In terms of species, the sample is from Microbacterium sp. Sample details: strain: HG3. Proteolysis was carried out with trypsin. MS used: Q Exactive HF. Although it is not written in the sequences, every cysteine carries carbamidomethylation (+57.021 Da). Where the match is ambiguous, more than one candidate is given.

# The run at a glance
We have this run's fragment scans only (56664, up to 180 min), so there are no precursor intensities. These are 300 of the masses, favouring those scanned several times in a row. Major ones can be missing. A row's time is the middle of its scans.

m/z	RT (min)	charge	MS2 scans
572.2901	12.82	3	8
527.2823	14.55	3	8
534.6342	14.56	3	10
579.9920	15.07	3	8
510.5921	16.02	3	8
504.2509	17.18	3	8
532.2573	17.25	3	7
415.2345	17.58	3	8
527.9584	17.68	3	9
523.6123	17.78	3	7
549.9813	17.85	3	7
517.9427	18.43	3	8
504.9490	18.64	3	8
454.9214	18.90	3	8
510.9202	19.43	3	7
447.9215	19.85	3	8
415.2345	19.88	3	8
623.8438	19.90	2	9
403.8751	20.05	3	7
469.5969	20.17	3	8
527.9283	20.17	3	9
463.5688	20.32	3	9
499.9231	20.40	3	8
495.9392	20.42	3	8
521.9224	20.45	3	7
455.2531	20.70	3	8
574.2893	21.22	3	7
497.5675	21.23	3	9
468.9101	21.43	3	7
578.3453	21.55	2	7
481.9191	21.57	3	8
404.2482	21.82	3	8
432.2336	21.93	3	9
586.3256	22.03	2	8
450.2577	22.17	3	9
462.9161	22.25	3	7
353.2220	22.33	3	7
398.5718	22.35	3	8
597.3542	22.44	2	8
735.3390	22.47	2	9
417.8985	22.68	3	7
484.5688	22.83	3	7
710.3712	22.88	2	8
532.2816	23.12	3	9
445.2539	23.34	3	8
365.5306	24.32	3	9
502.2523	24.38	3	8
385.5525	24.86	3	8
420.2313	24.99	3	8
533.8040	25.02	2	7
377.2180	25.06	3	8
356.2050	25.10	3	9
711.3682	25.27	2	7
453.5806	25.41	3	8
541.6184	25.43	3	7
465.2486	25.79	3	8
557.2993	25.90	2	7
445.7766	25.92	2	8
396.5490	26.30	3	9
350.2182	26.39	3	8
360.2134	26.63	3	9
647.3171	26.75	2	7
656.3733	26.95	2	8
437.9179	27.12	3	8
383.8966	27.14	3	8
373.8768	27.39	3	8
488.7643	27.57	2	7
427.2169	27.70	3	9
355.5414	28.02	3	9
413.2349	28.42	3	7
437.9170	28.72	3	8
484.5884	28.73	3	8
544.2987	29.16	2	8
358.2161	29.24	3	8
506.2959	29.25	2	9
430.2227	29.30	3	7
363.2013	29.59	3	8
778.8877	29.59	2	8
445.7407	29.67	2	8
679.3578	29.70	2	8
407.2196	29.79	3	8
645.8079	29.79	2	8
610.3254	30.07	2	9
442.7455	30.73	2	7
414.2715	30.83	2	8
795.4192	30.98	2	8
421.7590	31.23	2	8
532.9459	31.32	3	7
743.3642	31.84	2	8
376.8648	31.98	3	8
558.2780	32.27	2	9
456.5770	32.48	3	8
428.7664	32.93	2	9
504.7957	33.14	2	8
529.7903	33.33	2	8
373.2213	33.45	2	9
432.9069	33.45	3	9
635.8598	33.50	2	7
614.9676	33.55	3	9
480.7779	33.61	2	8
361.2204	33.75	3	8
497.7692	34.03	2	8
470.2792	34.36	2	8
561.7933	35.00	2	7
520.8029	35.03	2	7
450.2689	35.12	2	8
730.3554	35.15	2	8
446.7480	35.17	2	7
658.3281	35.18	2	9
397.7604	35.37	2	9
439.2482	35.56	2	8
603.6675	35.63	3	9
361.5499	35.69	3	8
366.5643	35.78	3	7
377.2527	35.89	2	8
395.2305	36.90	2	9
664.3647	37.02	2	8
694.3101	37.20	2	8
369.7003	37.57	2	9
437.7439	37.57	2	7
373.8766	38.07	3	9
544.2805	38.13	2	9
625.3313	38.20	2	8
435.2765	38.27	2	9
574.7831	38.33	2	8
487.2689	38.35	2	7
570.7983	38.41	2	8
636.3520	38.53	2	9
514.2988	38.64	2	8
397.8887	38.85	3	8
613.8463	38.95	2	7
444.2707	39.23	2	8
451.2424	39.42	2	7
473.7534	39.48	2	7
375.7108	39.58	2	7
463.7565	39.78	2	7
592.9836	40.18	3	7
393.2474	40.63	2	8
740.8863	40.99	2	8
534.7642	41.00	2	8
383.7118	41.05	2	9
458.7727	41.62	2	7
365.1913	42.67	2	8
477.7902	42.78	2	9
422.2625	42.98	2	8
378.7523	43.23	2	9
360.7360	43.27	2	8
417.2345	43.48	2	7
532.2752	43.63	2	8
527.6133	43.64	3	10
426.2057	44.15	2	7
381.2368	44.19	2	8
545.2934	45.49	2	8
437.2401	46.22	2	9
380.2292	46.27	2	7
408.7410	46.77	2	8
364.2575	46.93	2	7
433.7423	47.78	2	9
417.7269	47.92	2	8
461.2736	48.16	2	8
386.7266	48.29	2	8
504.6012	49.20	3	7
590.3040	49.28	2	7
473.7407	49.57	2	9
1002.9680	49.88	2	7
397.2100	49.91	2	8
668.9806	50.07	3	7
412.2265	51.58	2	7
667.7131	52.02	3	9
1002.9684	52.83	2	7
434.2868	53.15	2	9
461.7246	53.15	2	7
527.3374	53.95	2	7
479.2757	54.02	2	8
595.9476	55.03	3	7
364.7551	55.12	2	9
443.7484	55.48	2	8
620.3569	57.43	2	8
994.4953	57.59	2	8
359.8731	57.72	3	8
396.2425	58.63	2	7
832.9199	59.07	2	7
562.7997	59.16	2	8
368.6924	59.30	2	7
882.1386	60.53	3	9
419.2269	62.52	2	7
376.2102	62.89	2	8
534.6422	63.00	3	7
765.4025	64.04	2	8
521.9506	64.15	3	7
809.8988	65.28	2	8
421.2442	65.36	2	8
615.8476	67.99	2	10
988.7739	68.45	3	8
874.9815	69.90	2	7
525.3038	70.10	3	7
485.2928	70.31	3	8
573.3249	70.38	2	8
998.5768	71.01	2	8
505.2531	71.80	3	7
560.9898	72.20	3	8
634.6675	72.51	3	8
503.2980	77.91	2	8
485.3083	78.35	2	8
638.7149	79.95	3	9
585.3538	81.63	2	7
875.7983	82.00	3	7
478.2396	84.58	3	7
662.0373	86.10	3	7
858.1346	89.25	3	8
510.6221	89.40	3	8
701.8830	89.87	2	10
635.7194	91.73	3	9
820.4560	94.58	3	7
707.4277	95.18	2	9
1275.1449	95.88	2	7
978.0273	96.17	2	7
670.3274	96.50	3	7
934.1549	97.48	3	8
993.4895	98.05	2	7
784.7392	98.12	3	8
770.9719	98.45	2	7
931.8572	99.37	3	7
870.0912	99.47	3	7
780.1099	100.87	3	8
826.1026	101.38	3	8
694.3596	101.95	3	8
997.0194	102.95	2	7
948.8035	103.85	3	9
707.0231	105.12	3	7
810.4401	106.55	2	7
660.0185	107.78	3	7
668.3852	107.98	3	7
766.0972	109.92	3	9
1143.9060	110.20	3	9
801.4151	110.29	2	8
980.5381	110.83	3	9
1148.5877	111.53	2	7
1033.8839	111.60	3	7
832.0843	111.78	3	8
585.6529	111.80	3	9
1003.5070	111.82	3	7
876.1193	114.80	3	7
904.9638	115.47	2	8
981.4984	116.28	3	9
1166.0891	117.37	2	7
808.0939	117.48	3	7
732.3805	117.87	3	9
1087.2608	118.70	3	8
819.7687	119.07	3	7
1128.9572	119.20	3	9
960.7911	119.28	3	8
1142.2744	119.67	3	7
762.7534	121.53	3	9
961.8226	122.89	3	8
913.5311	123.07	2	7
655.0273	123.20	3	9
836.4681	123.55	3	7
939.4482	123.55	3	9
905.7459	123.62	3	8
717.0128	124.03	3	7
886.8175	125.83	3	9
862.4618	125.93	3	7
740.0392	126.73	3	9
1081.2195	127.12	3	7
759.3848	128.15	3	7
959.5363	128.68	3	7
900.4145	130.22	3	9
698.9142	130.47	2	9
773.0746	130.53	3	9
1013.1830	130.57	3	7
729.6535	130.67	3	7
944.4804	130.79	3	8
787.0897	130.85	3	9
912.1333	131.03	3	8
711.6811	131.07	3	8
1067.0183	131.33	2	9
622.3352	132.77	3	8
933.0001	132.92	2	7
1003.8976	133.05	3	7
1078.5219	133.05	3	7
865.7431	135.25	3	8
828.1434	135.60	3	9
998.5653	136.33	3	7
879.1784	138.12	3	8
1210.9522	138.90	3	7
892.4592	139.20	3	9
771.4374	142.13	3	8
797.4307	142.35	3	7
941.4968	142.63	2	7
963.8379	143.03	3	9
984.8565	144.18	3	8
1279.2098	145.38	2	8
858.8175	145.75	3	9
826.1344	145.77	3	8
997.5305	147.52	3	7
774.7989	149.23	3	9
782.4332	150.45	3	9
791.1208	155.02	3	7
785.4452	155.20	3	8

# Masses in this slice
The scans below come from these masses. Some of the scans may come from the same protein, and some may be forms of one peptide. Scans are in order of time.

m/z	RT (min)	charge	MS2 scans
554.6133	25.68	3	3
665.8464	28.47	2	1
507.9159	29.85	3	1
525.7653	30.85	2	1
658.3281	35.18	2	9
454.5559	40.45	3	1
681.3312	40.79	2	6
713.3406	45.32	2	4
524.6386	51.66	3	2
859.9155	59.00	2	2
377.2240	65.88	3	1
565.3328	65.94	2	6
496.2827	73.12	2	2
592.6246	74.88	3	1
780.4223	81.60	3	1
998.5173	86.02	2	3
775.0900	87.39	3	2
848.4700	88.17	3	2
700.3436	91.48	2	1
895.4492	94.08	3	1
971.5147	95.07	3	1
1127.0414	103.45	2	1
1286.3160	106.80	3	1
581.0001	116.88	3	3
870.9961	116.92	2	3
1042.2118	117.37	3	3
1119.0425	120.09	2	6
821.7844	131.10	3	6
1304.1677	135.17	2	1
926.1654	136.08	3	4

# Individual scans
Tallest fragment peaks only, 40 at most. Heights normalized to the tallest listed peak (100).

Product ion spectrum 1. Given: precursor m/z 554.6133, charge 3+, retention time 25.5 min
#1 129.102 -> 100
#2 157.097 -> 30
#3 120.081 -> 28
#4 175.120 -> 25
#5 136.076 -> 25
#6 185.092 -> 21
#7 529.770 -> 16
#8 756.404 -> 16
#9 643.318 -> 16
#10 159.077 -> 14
Proposed sequence: GVTTVGGNGYLEHTTR
Assignment confidence: 90%
Assigned peaks: 129.102 = a2 | 157.097 = b2 | 175.120 = y1 | 136.076 = immonium Y | 756.404 = y6 | 643.318 = y5

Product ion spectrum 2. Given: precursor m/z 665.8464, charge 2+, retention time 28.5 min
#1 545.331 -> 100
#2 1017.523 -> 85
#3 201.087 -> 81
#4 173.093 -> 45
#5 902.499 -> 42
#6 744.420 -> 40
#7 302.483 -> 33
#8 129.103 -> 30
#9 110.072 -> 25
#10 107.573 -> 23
Proposed sequence: EALDSAAQPSTLK
Assignment confidence: 90%
Assigned peaks: 545.331 = y5 | 1017.523 = y10 | 201.087 = b2 | 173.093 = a2 | 902.499 = y9 | 744.420 = y7 | 129.103 = y1-18

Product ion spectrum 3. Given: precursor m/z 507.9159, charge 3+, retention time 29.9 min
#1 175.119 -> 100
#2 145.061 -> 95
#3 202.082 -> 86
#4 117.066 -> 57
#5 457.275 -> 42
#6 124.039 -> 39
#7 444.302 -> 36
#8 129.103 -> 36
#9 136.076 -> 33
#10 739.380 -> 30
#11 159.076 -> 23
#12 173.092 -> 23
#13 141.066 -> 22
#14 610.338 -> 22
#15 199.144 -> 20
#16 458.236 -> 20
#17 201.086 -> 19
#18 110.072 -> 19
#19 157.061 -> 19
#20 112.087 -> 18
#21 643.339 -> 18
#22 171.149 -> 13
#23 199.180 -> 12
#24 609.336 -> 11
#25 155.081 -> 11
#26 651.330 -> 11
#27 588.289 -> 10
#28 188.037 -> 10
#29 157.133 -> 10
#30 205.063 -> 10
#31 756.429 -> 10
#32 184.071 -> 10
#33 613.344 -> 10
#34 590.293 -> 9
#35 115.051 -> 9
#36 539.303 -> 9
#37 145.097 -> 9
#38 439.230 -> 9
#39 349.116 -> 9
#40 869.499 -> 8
Proposed sequence: SGGM(ox)TAEEIADLRR
Assignment confidence: 90%
Assigned peaks: 175.119 = y1 | 145.061 = b2 | 202.082 = b3 | 117.066 = a2 | 444.302 = y3 | 173.092 = int(TA) | 201.086 = int(AE) | 112.087 = immonium R-17 | 155.081 = int(TA-18) | 205.063 = int(GM(ox)) | 184.071 = b3-18 | 613.344 = y5-17 | 115.051 = int(GG) | 145.097 = int(TA-28) | 349.116 = b4
Likely interfering peptide: TKNNPVLIGEPGVGK, charge 3, m/z 508.29; its peaks: 457.275 = y5 | 458.236 = b4 | 643.339 = y7 | 756.429 = y8

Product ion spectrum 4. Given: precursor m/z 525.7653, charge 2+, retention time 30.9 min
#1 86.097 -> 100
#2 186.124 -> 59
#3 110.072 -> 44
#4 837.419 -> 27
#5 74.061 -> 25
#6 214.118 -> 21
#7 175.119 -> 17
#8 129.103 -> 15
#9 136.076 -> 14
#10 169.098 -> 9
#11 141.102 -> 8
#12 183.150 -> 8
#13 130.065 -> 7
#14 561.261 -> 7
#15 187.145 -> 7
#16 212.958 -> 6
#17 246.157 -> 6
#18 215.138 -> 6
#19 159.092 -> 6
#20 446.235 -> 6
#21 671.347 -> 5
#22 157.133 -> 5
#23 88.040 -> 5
Proposed sequence: NVYLDAEAR
Assignment confidence: 99%
Assigned peaks: 86.097 = immonium L/I | 186.124 = a2 | 837.419 = y7 | 214.118 = b2 | 175.119 = y1 | 136.076 = immonium Y | 561.261 = y5 | 246.157 = y2 | 446.235 = y4 | 88.040 = immonium D

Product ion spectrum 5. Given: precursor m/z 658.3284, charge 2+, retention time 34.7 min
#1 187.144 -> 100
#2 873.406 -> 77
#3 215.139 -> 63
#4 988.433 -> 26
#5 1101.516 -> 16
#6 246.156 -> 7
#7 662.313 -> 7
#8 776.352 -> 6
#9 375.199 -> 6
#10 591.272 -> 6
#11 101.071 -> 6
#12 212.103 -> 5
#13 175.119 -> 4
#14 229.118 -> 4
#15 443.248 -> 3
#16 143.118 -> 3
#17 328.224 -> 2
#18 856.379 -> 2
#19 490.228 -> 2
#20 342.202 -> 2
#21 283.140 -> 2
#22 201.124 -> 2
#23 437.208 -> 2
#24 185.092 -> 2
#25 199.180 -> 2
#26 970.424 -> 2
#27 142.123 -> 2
Proposed sequence: TLIDPNATDEAR
Assignment confidence: 99%
Assigned peaks: 187.144 = a2 | 873.406 = y8 | 215.139 = b2 | 988.433 = y9 | 1101.516 = y10 | 246.156 = y2 | 662.313 = y6 | 776.352 = y7 | 375.199 = y3 | 591.272 = y5 | 212.103 = int(PN) | 175.119 = y1 | 229.118 = int(ID) | 443.248 = b4 | 328.224 = b3 | 856.379 = y8-17 | 490.228 = y4 | 342.202 = int(LID) | 283.140 = int(PNA) | 201.124 = int(ID-28) | 437.208 = y8^2+ | 970.424 = y9-18

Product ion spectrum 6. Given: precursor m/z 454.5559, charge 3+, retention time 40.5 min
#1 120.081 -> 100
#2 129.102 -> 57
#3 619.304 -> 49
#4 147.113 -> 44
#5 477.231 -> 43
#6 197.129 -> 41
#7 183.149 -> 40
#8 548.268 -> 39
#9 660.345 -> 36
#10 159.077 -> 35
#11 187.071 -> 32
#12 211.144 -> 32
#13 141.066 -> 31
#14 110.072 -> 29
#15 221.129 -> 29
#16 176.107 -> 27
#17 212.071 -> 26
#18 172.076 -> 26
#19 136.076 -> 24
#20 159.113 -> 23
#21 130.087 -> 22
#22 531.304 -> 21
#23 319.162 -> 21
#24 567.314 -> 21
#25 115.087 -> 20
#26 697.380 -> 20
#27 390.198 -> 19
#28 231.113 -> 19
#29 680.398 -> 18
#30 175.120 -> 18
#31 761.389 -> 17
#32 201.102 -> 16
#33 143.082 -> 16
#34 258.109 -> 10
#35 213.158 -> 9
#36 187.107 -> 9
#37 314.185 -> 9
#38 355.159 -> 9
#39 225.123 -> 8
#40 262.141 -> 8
Proposed sequence: ADSVDAALAASAGDK
Assignment confidence: 99%
Assigned peaks: 129.102 = y1-18 | 619.304 = y7 | 147.113 = y1 | 477.231 = y5 | 548.268 = y6 | 159.077 = a2 | 187.071 = b2 | 130.087 = y1-17 | 319.162 = y3 | 390.198 = y4 | 258.109 = int(DAA) | 355.159 = b4-18 | 262.141 = y2

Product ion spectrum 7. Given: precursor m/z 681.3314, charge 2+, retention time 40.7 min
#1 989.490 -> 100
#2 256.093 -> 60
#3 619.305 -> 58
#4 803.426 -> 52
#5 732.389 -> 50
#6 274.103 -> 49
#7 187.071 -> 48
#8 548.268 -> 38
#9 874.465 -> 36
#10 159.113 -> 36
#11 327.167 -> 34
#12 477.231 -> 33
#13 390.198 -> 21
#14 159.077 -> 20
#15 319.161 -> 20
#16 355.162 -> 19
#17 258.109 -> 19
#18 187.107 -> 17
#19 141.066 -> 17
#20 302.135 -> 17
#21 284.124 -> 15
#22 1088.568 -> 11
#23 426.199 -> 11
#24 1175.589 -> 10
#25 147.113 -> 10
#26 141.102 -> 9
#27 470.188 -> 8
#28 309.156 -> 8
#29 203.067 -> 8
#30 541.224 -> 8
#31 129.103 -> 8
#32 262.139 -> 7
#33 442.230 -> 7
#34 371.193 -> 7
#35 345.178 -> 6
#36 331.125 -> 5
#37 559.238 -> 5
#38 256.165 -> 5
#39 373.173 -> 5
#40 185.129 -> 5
Same neutral mass as scan 6, in a different charge state and at about the same time. The peaks in common include that scan's b2, y1, y2, y3, y4, y5, y6 and y7.
Proposed sequence: ADSVDAALAASAGDK
Assignment confidence: 99%
Assigned peaks: 989.490 = y11 | 256.093 = b3-18 | 619.305 = y7 | 803.426 = y9 | 732.389 = y8 | 274.103 = b3 | 187.071 = b2 | 548.268 = y6 | 874.465 = y10 | 159.113 = int(SV-28) | 477.231 = y5 | 390.198 = y4 | 159.077 = a2 | 319.161 = y3 | 355.162 = b4-18 | 258.109 = int(DAA) | 187.107 = int(SV) | 302.135 = y3-17 | 1088.568 = y12 | 1175.589 = y13 | 147.113 = y1 | 470.188 = b5-18 | 203.067 = int(DS) | 541.224 = b6-18 | 129.103 = y1-18 | 262.139 = y2 | 371.193 = int(DAAL) | 345.178 = a4 | 331.125 = int(SAGD) | 559.238 = b6 | 256.165 = int(AAL) | 373.173 = b4 | 185.129 = int(AL)

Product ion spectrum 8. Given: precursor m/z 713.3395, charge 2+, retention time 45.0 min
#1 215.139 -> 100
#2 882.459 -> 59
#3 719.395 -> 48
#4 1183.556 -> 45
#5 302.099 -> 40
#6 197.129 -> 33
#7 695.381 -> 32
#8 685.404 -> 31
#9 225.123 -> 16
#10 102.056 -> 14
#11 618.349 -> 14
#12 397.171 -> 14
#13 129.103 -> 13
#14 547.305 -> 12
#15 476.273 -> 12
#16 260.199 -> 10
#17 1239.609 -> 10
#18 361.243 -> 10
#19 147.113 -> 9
Proposed sequence: ELDGEYTAADTLK
Assignment confidence: 99%
Assigned peaks: 215.139 = a2 | 882.459 = y8 | 719.395 = y7 | 1183.556 = y11 | 302.099 = int(DGE) | 225.123 = b2-18 | 102.056 = a1 | 618.349 = y6 | 397.171 = b4-18 | 129.103 = y1-18 | 547.305 = y5 | 476.273 = y4 | 260.199 = y2 | 361.243 = y3 | 147.113 = y1

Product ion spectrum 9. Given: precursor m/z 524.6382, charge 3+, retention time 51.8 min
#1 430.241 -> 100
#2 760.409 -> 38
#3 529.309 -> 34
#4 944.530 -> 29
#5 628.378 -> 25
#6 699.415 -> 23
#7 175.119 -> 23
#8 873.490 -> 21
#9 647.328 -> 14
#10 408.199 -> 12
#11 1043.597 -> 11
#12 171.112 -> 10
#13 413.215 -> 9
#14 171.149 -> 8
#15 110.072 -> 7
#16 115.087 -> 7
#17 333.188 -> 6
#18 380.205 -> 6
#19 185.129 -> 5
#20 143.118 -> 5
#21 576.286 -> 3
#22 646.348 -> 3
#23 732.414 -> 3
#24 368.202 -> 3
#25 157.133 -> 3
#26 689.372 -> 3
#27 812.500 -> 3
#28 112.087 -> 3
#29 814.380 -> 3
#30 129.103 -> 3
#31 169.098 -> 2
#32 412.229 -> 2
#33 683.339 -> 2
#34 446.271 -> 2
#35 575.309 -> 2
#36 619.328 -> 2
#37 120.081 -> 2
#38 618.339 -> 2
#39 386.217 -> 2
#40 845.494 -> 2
Proposed sequence: AAAGHPAALLAVVPTGR
Assignment confidence: 99%
Assigned peaks: 430.241 = y4 | 760.409 = b9 | 529.309 = y5 | 944.530 = b11 | 628.378 = y6 | 699.415 = y7 | 175.119 = y1 | 873.490 = b10 | 647.328 = b8 | 408.199 = b5 | 1043.597 = b12 | 171.112 = int(AV) | 413.215 = y4-17 | 110.072 = immonium H | 115.087 = a2 | 333.188 = y3 | 380.205 = a5 | 185.129 = int(AL) | 143.118 = int(AV-28) | 576.286 = b7 | 732.414 = a9 | 157.133 = int(AL-28) | 812.500 = y8 | 112.087 = immonium R-17 | 169.098 = int(PA) | 412.229 = y4-18 | 619.328 = a8 | 845.494 = a10

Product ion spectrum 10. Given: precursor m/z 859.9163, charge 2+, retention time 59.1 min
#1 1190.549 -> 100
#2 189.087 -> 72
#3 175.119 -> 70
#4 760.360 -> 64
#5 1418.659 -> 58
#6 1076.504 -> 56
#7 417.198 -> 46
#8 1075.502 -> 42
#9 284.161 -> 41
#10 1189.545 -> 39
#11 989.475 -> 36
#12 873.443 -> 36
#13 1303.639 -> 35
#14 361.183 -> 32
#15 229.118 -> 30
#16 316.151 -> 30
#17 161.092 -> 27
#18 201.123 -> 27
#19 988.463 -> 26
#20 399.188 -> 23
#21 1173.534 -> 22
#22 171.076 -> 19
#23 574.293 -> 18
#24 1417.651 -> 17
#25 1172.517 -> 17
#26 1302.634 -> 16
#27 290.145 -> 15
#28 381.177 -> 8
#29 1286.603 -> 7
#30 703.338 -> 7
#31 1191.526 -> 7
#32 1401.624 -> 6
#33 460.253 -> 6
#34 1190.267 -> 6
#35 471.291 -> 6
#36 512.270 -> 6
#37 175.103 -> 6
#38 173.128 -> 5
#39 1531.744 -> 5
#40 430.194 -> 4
Proposed sequence: TSIDLNSDLGENVADR
Assignment confidence: 99%
Assigned peaks: 189.087 = b2 | 175.119 = y1 | 760.360 = y7 | 1076.504 = y10 isotope | 417.198 = b4 | 1075.502 = y10 | 284.161 = b3-18 | 1189.545 = y11 | 873.443 = y8 | 361.183 = y3 | 229.118 = int(ID) | 316.151 = int(SID) | 161.092 = a2 | 201.123 = int(SI) | 988.463 = y9 | 399.188 = b4-18 | 171.076 = b2-18 | 574.293 = y5 | 1417.651 = y13 | 1172.517 = y11-17 | 1302.634 = y12 | 290.145 = y2 | 703.338 = y6 | 460.253 = y4 | 512.270 = b5-18 | 173.128 = int(SI-28) | 430.194 = int(DLNS)

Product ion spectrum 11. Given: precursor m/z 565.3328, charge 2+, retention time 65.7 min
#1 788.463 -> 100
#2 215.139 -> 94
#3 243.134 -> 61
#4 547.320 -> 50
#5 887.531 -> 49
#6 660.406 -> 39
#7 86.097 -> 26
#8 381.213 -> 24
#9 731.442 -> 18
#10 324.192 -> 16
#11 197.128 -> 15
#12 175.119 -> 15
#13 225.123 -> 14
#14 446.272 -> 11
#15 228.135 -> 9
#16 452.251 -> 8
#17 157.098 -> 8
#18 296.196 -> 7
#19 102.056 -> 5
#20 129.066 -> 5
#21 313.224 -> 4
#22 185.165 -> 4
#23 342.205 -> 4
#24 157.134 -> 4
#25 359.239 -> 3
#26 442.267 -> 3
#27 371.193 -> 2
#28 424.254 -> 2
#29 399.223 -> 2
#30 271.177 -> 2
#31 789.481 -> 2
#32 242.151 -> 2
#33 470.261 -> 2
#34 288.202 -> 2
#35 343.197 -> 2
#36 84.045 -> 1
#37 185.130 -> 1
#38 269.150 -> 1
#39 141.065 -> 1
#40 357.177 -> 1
Proposed sequence: ELVGAITSAIR
Assignment confidence: 99%
Assigned peaks: 788.463 = y8 | 215.139 = a2 | 243.134 = b2 | 547.320 = y5 | 887.531 = y9 | 660.406 = y6 | 86.097 = immonium L/I | 381.213 = b4-18 | 731.442 = y7 | 324.192 = b3-18 | 175.119 = y1 | 225.123 = b2-18 | 446.272 = y4 | 228.135 = int(VGA) | 452.251 = b5-18 | 157.098 = int(VG) | 102.056 = a1 | 129.066 = int(GA) | 342.205 = b3 | 157.134 = int(AI-28) | 359.239 = y3 | 442.267 = a5 | 399.223 = b4 | 271.177 = y2-17 | 242.151 = int(GAI) | 470.261 = b5 | 288.202 = y2 | 343.197 = int(GAIT) | 84.045 = immonium E-18 | 185.130 = int(AI)

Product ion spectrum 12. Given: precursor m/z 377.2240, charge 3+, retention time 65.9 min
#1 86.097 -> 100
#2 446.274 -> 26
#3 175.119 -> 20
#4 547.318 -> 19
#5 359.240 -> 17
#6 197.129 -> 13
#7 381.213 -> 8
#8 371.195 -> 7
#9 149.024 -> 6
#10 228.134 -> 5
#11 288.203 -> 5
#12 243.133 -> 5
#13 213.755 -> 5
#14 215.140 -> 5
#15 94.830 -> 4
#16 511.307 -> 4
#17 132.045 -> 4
The same neutral mass as scan 11, in a different charge state and at about the same time. Recurring here: that scan's b2, y1, y2, y3, y4 and y5.
Proposed sequence: ELVGAITSAIR
Assignment confidence: 99%
Assigned peaks: 86.097 = immonium L/I | 446.274 = y4 | 175.119 = y1 | 547.318 = y5 | 359.240 = y3 | 381.213 = b4-18 | 228.134 = int(VGA) | 288.203 = y2 | 243.133 = b2 | 215.140 = a2

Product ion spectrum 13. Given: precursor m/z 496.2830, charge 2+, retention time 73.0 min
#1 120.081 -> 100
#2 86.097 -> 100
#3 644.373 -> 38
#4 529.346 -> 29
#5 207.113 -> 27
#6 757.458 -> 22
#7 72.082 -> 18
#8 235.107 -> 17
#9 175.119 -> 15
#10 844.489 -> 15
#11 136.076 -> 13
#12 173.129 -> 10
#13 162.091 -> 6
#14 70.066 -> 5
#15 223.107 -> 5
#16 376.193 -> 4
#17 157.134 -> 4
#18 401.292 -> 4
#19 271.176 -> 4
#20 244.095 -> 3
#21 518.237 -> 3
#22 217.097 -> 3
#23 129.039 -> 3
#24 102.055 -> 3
Proposed sequence: FSIDGALLR
Assignment confidence: 99%
Assigned peaks: 120.081 = immonium F | 86.097 = immonium L/I | 644.373 = y6 | 529.346 = y5 | 207.113 = a2 | 757.458 = y7 | 235.107 = b2 | 175.119 = y1 | 844.489 = y8 | 401.292 = y3 | 271.176 = y2-17 | 244.095 = int(DGA) | 217.097 = b2-18

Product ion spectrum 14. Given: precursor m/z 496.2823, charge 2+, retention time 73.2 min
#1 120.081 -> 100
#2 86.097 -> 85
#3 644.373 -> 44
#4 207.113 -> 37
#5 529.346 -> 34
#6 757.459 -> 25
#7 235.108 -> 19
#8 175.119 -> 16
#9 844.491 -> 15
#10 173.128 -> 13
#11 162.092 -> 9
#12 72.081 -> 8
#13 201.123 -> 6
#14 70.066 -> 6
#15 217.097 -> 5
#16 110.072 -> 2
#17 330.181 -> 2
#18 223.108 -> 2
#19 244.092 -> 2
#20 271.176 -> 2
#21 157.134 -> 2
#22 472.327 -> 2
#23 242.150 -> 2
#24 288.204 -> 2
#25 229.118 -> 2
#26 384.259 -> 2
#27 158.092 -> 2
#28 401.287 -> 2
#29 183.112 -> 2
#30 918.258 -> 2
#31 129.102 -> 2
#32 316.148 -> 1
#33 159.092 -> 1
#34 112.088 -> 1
The same precursor as scan 13 and at about the same time. Shared peaks include that scan's b2, y1, y3, y5, y6, y7 and y8.
Proposed sequence: FSIDGALLR
Assignment confidence: 99%
Assigned peaks: 120.081 = immonium F | 86.097 = immonium L/I | 644.373 = y6 | 207.113 = a2 | 529.346 = y5 | 757.459 = y7 | 235.108 = b2 | 175.119 = y1 | 844.491 = y8 | 173.128 = int(SI-28) | 201.123 = int(SI) | 217.097 = b2-18 | 330.181 = b3-18 | 244.092 = int(DGA) | 271.176 = y2-17 | 472.327 = y4 | 242.150 = int(GAL) | 288.204 = y2 | 229.118 = int(ID) | 384.259 = y3-17 | 158.092 = y1-17 | 401.287 = y3 | 183.112 = int(SI-18) | 112.088 = immonium R-17

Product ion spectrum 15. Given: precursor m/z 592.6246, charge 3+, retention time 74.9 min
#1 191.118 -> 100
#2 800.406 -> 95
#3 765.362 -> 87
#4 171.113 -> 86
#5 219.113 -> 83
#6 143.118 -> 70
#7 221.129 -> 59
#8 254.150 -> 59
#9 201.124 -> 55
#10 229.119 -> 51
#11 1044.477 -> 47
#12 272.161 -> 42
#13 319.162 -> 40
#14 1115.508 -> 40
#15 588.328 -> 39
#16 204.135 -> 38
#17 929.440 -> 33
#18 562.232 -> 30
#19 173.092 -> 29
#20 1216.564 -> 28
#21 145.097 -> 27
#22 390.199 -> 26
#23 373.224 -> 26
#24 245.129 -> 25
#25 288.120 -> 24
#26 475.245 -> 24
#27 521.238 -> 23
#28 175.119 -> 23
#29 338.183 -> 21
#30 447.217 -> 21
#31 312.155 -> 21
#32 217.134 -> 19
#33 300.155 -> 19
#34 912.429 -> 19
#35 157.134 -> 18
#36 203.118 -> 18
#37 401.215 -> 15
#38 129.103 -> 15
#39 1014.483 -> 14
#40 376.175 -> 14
Proposed sequence: FAIDLTADEPDLHYR
Assignment confidence: 99%
Assigned peaks: 191.118 = a2 | 800.406 = y6 | 219.113 = b2 | 1044.477 = y8 | 1115.508 = y9 | 588.328 = y4 | 929.440 = y7 | 1216.564 = y10 | 288.120 = int(TAD) | 475.245 = y3 | 175.119 = y1 | 338.183 = y2 | 300.155 = int(AID) | 912.429 = y7-17

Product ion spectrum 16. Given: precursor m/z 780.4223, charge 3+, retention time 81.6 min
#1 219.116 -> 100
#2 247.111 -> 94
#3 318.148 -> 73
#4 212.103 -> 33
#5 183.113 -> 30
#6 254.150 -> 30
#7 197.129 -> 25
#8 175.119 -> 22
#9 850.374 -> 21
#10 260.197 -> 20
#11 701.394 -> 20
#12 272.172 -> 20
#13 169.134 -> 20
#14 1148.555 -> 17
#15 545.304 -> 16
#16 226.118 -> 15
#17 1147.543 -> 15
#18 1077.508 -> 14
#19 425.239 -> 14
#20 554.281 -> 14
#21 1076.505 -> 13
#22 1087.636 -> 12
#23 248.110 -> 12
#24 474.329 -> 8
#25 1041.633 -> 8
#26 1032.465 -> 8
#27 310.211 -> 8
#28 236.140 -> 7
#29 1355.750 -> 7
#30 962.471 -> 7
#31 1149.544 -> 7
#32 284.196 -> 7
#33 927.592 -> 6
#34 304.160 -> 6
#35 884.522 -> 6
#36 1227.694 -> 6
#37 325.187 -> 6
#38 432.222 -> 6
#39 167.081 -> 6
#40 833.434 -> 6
Proposed sequence: M(ox)VAPVLDEIQADNPDKITILK
Assignment confidence: 90%
Assigned peaks: 219.116 = a2 | 247.111 = b2 | 318.148 = b3 | 212.103 = int(NP) | 183.113 = b2-64 | 254.150 = b3-64 | 197.129 = int(PV) | 260.197 = y2 | 169.134 = int(PV-28) | 425.239 = int(PVLD) | 554.281 = int(PVLDE) | 474.329 = y4 | 1041.633 = y9 | 310.211 = int(PVL) | 1355.750 = y12 | 927.592 = y8 | 1227.694 = y11

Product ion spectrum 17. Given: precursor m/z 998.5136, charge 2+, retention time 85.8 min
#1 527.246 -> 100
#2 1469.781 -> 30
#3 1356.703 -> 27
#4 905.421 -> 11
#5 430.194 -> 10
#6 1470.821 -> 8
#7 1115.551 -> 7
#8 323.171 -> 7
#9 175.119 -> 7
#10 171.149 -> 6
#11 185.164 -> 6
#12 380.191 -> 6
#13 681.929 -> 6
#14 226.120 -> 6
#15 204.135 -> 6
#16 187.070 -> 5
Proposed sequence: VGVYSFDHPIVAALPPQGE
Assignment confidence: 80%
Runners-up: VGVYSFDHPVIAALPPQGE - 10%
Different peptides fit this precursor.
Assigned peaks, taking the likeliest candidate: 527.246 = y5 | 1469.781 = b14 | 1356.703 = b13 | 905.421 = b8 | 430.194 = y4 | 1115.551 = b10 | 323.171 = int(PPQ) | 380.191 = int(PPQG) | 226.120 = int(PQ) | 187.070 = y2-18

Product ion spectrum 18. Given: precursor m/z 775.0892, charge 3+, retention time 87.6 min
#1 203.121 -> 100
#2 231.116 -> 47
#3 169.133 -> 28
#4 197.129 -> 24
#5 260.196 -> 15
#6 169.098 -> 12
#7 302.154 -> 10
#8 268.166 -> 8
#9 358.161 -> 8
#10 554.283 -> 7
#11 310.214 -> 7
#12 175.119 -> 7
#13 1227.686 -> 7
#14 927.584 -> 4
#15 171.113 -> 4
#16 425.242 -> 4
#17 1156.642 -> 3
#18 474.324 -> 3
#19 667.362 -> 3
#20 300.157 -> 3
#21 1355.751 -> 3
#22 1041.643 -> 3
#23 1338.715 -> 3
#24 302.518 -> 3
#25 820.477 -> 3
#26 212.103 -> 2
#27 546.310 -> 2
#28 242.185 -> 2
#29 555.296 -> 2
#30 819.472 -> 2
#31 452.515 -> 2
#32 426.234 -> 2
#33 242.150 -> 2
Compared with scan 16, this peptide measures about 16.00 Da lighter. The peaks in common include scan 16's y2, y4, y8, y9, y11 and y12. Shifted by that mass: scan 16's b2 to 231.116, b3 to 302.154.
Proposed sequence: MVAPVLDEIQADNPDKITILK
Assignment confidence: 90%
Assigned peaks: 203.121 = a2 | 231.116 = b2 | 169.133 = int(PV-28) | 197.129 = int(PV) | 260.196 = y2 | 169.098 = int(AP) | 302.154 = b3 | 268.166 = int(VAP) | 358.161 = int(LDE) | 554.283 = int(PVLDE) | 310.214 = int(PVL) | 1227.686 = y11 | 927.584 = y8 | 171.113 = int(VA) | 425.242 = int(PVLD) | 1156.642 = y10 | 474.324 = y4 | 667.362 = int(PVLDEI) | 1355.751 = y12 | 1041.643 = y9 | 1338.715 = y12-17 | 212.103 = int(NP) | 242.185 = y2-18 | 242.150 = int(IQ)

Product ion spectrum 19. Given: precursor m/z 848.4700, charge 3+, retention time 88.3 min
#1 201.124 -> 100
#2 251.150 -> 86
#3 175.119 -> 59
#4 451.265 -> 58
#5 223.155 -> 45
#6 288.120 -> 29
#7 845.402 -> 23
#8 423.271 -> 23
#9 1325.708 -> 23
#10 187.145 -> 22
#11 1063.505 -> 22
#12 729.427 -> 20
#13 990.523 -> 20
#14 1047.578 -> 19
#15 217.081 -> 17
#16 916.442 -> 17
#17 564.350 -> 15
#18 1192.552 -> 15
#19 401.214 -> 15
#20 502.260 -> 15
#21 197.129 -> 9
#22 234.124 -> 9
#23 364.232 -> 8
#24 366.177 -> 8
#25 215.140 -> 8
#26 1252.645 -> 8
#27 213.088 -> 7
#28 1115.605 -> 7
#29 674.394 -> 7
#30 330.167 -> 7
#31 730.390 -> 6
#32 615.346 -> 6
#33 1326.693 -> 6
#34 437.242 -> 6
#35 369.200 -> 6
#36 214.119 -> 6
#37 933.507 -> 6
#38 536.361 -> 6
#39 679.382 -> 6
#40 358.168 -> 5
Proposed sequence: TVIHLDGLAAARPALEADIAAVAER
Assignment confidence: 90%
Assigned peaks: 201.124 = b2 | 251.150 = int(IH) | 175.119 = y1 | 451.265 = b4 | 223.155 = int(IH-28) | 423.271 = a4 | 1325.708 = y13 | 729.427 = y7 | 990.523 = y20^2+ | 564.350 = b5 | 364.232 = int(IHL) | 366.177 = int(HLD) | 1115.605 = y22^2+ | 214.119 = int(AAA) | 679.382 = b6 | 358.168 = y3-17

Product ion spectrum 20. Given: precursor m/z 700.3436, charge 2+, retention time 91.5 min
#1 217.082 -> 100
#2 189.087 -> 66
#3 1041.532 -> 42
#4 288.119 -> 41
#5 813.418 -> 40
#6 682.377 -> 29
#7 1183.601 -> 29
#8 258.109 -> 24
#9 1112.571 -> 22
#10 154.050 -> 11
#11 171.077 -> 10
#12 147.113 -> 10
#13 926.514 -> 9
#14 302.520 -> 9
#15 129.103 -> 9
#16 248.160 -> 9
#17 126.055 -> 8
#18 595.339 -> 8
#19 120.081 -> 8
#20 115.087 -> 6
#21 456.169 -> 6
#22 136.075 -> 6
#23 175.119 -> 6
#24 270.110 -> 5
Proposed sequence: SEAADLMSSFLTK
Assignment confidence: 99%
Assigned peaks: 217.082 = b2 | 189.087 = a2 | 1041.532 = y9 | 288.119 = b3 | 813.418 = y7 | 682.377 = y6 | 1183.601 = y11 | 258.109 = int(AAD) | 1112.571 = y10 | 147.113 = y1 | 926.514 = y8 | 129.103 = y1-18 | 248.160 = y2 | 595.339 = y5 | 120.081 = immonium F | 456.169 = b5-18 | 270.110 = b3-18

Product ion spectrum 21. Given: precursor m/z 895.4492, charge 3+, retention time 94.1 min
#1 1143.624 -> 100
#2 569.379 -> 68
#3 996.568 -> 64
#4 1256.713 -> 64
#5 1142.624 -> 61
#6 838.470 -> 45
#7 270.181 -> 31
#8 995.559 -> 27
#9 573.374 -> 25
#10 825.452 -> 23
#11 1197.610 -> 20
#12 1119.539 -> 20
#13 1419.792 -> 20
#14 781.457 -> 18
Proposed sequence: LVGLQMYDAQIAGQGDDAGPDAPLIR
Assignment confidence: 60%
Assigned peaks: 569.379 = y5 | 838.470 = y8 | 270.181 = b3 | 1119.539 = b10 | 781.457 = y7
Likely interfering peptide: LGLSYLFVAHDLSVVR, charge 2, m/z 895.01; its peaks: 573.374 = y5 | 825.452 = y7 | 995.559 = y9 | 1142.624 = y10

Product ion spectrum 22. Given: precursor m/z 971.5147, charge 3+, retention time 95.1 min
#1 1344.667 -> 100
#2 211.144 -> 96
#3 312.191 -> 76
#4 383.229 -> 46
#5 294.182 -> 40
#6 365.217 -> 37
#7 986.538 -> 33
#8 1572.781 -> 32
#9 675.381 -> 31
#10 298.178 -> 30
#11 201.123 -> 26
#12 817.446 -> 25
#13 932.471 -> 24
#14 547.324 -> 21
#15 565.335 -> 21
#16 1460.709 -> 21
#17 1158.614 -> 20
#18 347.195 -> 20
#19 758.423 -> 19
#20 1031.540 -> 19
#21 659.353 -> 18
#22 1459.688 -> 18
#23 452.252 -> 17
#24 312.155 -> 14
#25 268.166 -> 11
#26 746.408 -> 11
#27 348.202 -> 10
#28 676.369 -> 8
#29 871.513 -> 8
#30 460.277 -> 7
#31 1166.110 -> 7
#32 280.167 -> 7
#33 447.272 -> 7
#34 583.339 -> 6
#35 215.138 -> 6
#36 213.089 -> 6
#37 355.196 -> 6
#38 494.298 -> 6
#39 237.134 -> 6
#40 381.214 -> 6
Proposed sequence: SLPITAPDVPLHVLDPSEVDAANTLAEK
Assignment confidence: 90%
Assigned peaks: 1344.667 = y13 | 312.191 = int(PIT) | 383.229 = int(PITA) | 294.182 = int(PIT-18) | 1572.781 = y15 | 675.381 = int(PLHVLD) | 298.178 = b3 | 201.123 = b2 | 817.446 = y8 | 932.471 = y9 | 565.335 = b6-18 | 347.195 = y3 | 1031.540 = y10 | 659.353 = int(PDVPLH) | 1459.688 = y14 | 312.155 = int(PDV) | 746.408 = y7 | 348.202 = int(PLH) | 460.277 = y4 | 280.167 = b3-18 | 447.272 = int(VPLH) | 583.339 = b6 | 494.298 = b5-18

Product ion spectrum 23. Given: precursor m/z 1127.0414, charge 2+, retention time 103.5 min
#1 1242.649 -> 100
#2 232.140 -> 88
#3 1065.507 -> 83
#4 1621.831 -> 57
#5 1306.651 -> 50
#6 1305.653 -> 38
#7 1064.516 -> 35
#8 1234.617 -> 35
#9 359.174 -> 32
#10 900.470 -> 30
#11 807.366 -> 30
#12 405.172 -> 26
Proposed sequence: EAGFEVTDVAAVTGVAEM(ox)LDGR
Assignment confidence: 90%
Assigned peaks: 232.140 = y2 | 1306.651 = y13 isotope | 1305.653 = y13 | 1064.516 = y10 | 1234.617 = y12 | 807.366 = y7 | 405.172 = b4

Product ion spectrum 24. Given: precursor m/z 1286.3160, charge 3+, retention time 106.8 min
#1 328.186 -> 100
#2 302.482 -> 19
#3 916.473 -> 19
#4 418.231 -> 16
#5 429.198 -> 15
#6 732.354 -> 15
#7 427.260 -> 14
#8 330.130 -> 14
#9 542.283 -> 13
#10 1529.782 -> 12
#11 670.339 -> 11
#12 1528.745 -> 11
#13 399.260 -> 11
Proposed sequence: IVDVDPSTVAVDGPVYDRPVAYPTWIDALQADAAEK
Assignment confidence: 60%
Assigned peaks: 328.186 = b3 | 916.473 = y9 | 418.231 = y4 | 429.198 = int(VDVD) | 732.354 = y7 | 427.260 = b4 | 330.130 = int(DVD) | 542.283 = b5 | 399.260 = a4

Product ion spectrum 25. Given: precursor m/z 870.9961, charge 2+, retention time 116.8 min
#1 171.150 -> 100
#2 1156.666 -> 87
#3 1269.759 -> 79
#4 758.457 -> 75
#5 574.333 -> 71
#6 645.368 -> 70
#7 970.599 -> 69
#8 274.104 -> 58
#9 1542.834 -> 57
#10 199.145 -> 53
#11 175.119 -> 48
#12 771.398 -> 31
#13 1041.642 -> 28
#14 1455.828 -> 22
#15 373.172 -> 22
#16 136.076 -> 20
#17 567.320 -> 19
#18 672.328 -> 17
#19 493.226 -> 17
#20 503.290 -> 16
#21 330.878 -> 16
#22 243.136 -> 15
Proposed sequence: VVSGELDAVILAAAGLSR
Assignment confidence: 99%
Assigned peaks: 171.150 = a2 | 1156.666 = y12 | 1269.759 = y13 | 758.457 = y8 | 574.333 = y6 | 645.368 = y7 | 970.599 = y10 | 274.104 = int(SGE) | 1542.834 = y16 | 199.145 = b2 | 175.119 = y1 | 771.398 = b8 | 1041.642 = y11 | 1455.828 = y15 | 373.172 = int(VSGE) | 567.320 = b6-18 | 503.290 = y5 | 243.136 = int(EL)

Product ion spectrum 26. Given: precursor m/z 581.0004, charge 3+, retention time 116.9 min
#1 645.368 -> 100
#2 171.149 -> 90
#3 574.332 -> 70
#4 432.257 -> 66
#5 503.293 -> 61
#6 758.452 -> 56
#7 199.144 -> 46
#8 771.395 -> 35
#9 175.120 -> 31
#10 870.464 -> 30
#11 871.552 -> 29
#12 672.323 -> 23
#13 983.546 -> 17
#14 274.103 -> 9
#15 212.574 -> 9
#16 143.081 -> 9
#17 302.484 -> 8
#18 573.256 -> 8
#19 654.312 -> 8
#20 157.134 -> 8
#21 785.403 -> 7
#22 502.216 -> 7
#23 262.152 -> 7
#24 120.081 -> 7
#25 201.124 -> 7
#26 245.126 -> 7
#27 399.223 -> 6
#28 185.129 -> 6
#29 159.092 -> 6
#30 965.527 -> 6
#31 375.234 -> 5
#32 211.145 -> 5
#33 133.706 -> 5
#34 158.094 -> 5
Same neutral mass as scan 25, at another charge and at about the same time. Recurring here: scan 25's b2, b8, y1, y5, y6, y7 and y8.
Proposed sequence: VVSGELDAVILAAAGLSR
Assignment confidence: 99%
Assigned peaks: 645.368 = y7 | 171.149 = a2 | 574.332 = y6 | 432.257 = y4 | 503.293 = y5 | 758.452 = y8 | 199.144 = b2 | 771.395 = b8 | 175.120 = y1 | 870.464 = b9 | 983.546 = b10 | 274.103 = int(SGE) | 143.081 = int(AA) | 157.134 = int(LA-28) | 262.152 = y2 | 201.124 = int(LS) | 245.126 = y2-17 | 399.223 = int(LDAV) | 185.129 = int(LA) | 965.527 = b10-18 | 375.234 = y3 | 158.094 = y1-17

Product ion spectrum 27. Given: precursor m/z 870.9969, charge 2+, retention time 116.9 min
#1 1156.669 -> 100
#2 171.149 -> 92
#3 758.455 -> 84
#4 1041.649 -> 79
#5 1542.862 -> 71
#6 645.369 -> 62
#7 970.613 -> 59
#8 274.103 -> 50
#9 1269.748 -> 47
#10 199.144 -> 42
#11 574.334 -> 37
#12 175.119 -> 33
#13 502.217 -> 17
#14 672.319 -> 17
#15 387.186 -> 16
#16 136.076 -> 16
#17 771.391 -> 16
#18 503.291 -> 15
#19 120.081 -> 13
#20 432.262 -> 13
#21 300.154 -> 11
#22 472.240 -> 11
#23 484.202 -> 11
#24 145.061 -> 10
The same neutral mass as scan 26, in a different charge state and at about the same time. Shared peaks include that scan's b2, b8, y1, y4, y5, y6, y7 and y8.
Proposed sequence: VVSGELDAVILAAAGLSR
Assignment confidence: 99%
Assigned peaks: 1156.669 = y12 | 171.149 = a2 | 758.455 = y8 | 1041.649 = y11 | 1542.862 = y16 | 645.369 = y7 | 970.613 = y10 | 274.103 = int(SGE) | 1269.748 = y13 | 199.144 = b2 | 574.334 = y6 | 175.119 = y1 | 387.186 = int(SGEL) | 771.391 = b8 | 503.291 = y5 | 432.262 = y4 | 300.154 = int(GEL) | 472.240 = b5 | 145.061 = int(SG)

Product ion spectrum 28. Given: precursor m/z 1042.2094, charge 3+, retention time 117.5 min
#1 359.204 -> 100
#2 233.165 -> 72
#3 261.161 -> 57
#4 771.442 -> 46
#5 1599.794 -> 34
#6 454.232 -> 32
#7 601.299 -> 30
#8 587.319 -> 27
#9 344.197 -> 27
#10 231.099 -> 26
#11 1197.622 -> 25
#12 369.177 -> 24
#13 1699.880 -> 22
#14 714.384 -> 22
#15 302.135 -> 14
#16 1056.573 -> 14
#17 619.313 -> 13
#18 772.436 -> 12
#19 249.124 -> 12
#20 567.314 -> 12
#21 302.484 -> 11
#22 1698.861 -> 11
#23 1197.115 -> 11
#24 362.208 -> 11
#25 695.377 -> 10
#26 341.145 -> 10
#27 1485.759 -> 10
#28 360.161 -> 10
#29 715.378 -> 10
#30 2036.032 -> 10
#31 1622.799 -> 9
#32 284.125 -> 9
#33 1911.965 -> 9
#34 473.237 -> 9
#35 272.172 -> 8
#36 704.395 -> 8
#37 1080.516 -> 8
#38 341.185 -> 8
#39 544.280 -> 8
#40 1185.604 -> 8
Proposed sequence: LFTEAGLPDGVLNVVNGDKEAVDAILDSPR
Assignment confidence: 90%
Assigned peaks: 359.204 = y3 | 233.165 = a2 | 261.161 = b2 | 771.442 = y7 | 1599.794 = y15 | 601.299 = b6-18 | 587.319 = y5 | 344.197 = b3-18 | 231.099 = int(TE) | 1197.622 = y23^2+ isotope | 369.177 = int(PDGV) | 714.384 = b7-18 | 302.135 = int(TEA) | 1056.573 = y10 | 619.313 = b6 | 249.124 = int(FT) | 1698.861 = y16 | 1197.115 = y23^2+ | 362.208 = b3 | 1485.759 = y14 | 284.125 = int(TEA-18) | 1911.965 = y18 | 473.237 = b4-18 | 272.172 = y2 | 544.280 = b5-18 | 1185.604 = y11

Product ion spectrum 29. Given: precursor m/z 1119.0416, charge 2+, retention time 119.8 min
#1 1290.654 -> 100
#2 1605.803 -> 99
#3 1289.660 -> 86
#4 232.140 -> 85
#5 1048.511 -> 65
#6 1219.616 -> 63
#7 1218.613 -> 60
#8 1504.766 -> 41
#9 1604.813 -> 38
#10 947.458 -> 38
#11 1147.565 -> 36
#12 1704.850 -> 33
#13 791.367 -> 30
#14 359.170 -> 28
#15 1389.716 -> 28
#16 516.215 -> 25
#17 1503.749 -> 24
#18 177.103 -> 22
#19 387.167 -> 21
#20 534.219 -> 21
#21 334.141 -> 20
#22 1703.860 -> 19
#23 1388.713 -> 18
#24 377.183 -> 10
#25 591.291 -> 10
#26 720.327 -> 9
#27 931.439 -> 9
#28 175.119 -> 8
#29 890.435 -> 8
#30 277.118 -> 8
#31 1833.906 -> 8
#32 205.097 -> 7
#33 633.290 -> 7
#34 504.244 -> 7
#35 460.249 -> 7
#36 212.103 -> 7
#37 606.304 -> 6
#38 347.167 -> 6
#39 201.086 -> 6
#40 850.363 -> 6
Against scan 23, the neutral mass is about 16.00 Da lighter. Recurring here: that scan's y2. Moved by the same mass: that scan's y7 to 791.367, y10 to 1048.511, y12 to 1218.613, y13 to 1289.660.
Proposed sequence: EAGFEVTDVAAVTGVAEMLDGR
Assignment confidence: 99%
Assigned peaks: 1290.654 = y13 isotope | 1289.660 = y13 | 232.140 = y2 | 1048.511 = y10 | 1219.616 = y12 isotope | 1218.613 = y12 | 1604.813 = y16 | 947.458 = y9 | 1147.565 = y11 | 1704.850 = y17 isotope | 791.367 = y7 | 1389.716 = y14 isotope | 516.215 = b5-18 | 1503.749 = y15 | 177.103 = int(GF-28) | 387.167 = b4-18 | 534.219 = b5 | 334.141 = int(GFE) | 1703.860 = y17 | 1388.713 = y14 | 591.291 = y5 | 720.327 = y6 | 175.119 = y1 | 890.435 = y8 | 277.118 = int(FE) | 205.097 = int(GF) | 633.290 = b6 | 460.249 = y4 | 347.167 = y3 | 201.086 = b2

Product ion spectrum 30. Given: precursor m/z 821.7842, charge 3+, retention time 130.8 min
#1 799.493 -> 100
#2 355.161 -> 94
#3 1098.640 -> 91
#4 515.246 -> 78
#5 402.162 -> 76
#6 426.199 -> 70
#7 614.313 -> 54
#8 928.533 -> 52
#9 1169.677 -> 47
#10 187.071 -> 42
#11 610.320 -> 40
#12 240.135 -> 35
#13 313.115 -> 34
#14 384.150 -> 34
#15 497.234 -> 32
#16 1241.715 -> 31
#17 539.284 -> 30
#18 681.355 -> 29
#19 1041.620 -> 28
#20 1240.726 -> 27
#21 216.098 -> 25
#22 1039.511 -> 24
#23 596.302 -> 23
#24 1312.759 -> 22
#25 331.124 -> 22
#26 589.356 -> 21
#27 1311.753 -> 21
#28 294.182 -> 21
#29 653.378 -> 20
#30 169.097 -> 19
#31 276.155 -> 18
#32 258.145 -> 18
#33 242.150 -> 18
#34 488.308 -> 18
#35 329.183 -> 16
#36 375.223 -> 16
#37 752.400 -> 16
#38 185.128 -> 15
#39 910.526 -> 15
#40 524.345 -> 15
Proposed sequence: DASGALVPAADALAAAGIEPLTLVEK
Assignment confidence: 99%
Assigned peaks: 799.493 = y7 | 355.161 = int(PAAD) | 1098.640 = y10 | 515.246 = b6 | 402.162 = b5 | 426.199 = int(PAADA) | 614.313 = b7 | 928.533 = y8 | 1169.677 = y11 | 187.071 = b2 | 240.135 = int(PAA) | 313.115 = b4-18 | 384.150 = b5-18 | 497.234 = b6-18 | 539.284 = int(PAADAL) | 1041.620 = y9 | 1240.726 = y12 | 216.098 = int(ASG) | 1039.511 = b12 | 596.302 = b7-18 | 1312.759 = y13 isotope | 331.124 = b4 | 589.356 = y5 | 1311.753 = y13 | 169.097 = int(PA) | 276.155 = y2 | 258.145 = y2-18 | 242.150 = int(GAL) | 488.308 = y4 | 329.183 = int(SGAL) | 375.223 = y3 | 185.128 = int(AL) | 910.526 = y8-18 | 524.345 = int(PLTLV)

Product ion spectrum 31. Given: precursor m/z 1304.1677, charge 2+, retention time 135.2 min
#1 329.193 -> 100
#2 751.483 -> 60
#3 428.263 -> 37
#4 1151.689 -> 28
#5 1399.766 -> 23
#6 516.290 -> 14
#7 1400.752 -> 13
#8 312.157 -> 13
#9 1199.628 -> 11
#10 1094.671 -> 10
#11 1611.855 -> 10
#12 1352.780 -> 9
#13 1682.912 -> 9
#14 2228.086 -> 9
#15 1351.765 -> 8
Proposed sequence: TSAFTAFAEAMQAEGPFVPLIVPGR
Assignment confidence: 90%
Assigned peaks: 329.193 = y3 | 751.483 = y7 | 428.263 = y4 | 1151.689 = y11 | 1094.671 = y10 | 1352.780 = y13 isotope | 1351.765 = y13

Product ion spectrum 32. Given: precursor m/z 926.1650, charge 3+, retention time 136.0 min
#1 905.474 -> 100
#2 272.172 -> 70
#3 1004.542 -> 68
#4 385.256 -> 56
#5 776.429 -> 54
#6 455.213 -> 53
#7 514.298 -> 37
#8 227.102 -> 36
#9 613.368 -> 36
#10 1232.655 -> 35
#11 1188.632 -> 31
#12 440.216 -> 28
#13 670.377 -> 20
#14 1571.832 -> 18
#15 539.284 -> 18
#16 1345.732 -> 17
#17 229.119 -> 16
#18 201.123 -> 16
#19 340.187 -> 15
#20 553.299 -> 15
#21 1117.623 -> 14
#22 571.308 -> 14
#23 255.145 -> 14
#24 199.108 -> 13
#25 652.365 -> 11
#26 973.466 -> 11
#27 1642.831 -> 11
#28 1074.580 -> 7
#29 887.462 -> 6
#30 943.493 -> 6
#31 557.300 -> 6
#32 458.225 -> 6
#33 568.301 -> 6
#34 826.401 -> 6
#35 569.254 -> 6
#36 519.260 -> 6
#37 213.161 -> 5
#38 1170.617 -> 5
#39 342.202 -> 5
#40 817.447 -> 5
Proposed sequence: unassigned

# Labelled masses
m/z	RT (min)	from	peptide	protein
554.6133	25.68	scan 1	GVTTVGGNGYLEHTTR	-
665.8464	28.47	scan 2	EALDSAAQPSTLK	-
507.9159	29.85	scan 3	SGGM(ox)TAEEIADLRR	-
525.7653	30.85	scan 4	NVYLDAEAR	-
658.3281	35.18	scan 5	TLIDPNATDEAR	-
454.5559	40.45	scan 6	ADSVDAALAASAGDK	-
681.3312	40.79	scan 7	ADSVDAALAASAGDK	-
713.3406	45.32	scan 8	ELDGEYTAADTLK	-
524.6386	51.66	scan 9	AAAGHPAALLAVVPTGR	-
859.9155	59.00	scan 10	TSIDLNSDLGENVADR	pxpA
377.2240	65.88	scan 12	ELVGAITSAIR	-
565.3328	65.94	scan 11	ELVGAITSAIR	-
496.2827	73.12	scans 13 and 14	FSIDGALLR	-
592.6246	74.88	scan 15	FAIDLTADEPDLHYR	-
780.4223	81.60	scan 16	M(ox)VAPVLDEIQADNPDKITILK	trxA
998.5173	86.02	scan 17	VGVYSFDHPIVAALPPQGE (uncertain)	Ferredoxin (A0AAJ5SK14), if the peptide is right
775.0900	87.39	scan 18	MVAPVLDEIQADNPDKITILK	trxA
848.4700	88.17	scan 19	TVIHLDGLAAARPALEADIAAVAER	-
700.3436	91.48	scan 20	SEAADLMSSFLTK	-
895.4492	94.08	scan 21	LVGLQMYDAQIAGQGDDAGPDAPLIR (uncertain)	Alanine racemase (A0AAJ5SHI1), if the peptide is right
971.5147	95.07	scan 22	SLPITAPDVPLHVLDPSEVDAANTLAEK	-
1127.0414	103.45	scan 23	EAGFEVTDVAAVTGVAEM(ox)LDGR	-
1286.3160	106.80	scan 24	IVDVDPSTVAVDGPVYDRPVAYPTWIDALQADAAEK (uncertain)	-
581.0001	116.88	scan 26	VVSGELDAVILAAAGLSR	-
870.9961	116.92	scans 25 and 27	VVSGELDAVILAAAGLSR	-
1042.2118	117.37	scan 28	LFTEAGLPDGVLNVVNGDKEAVDAILDSPR	-
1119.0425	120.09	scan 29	EAGFEVTDVAAVTGVAEMLDGR	-
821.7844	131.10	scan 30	DASGALVPAADALAAAGIEPLTLVEK	-
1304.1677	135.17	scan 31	TSAFTAFAEAMQAEGPFVPLIVPGR	-
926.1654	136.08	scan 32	unassigned	-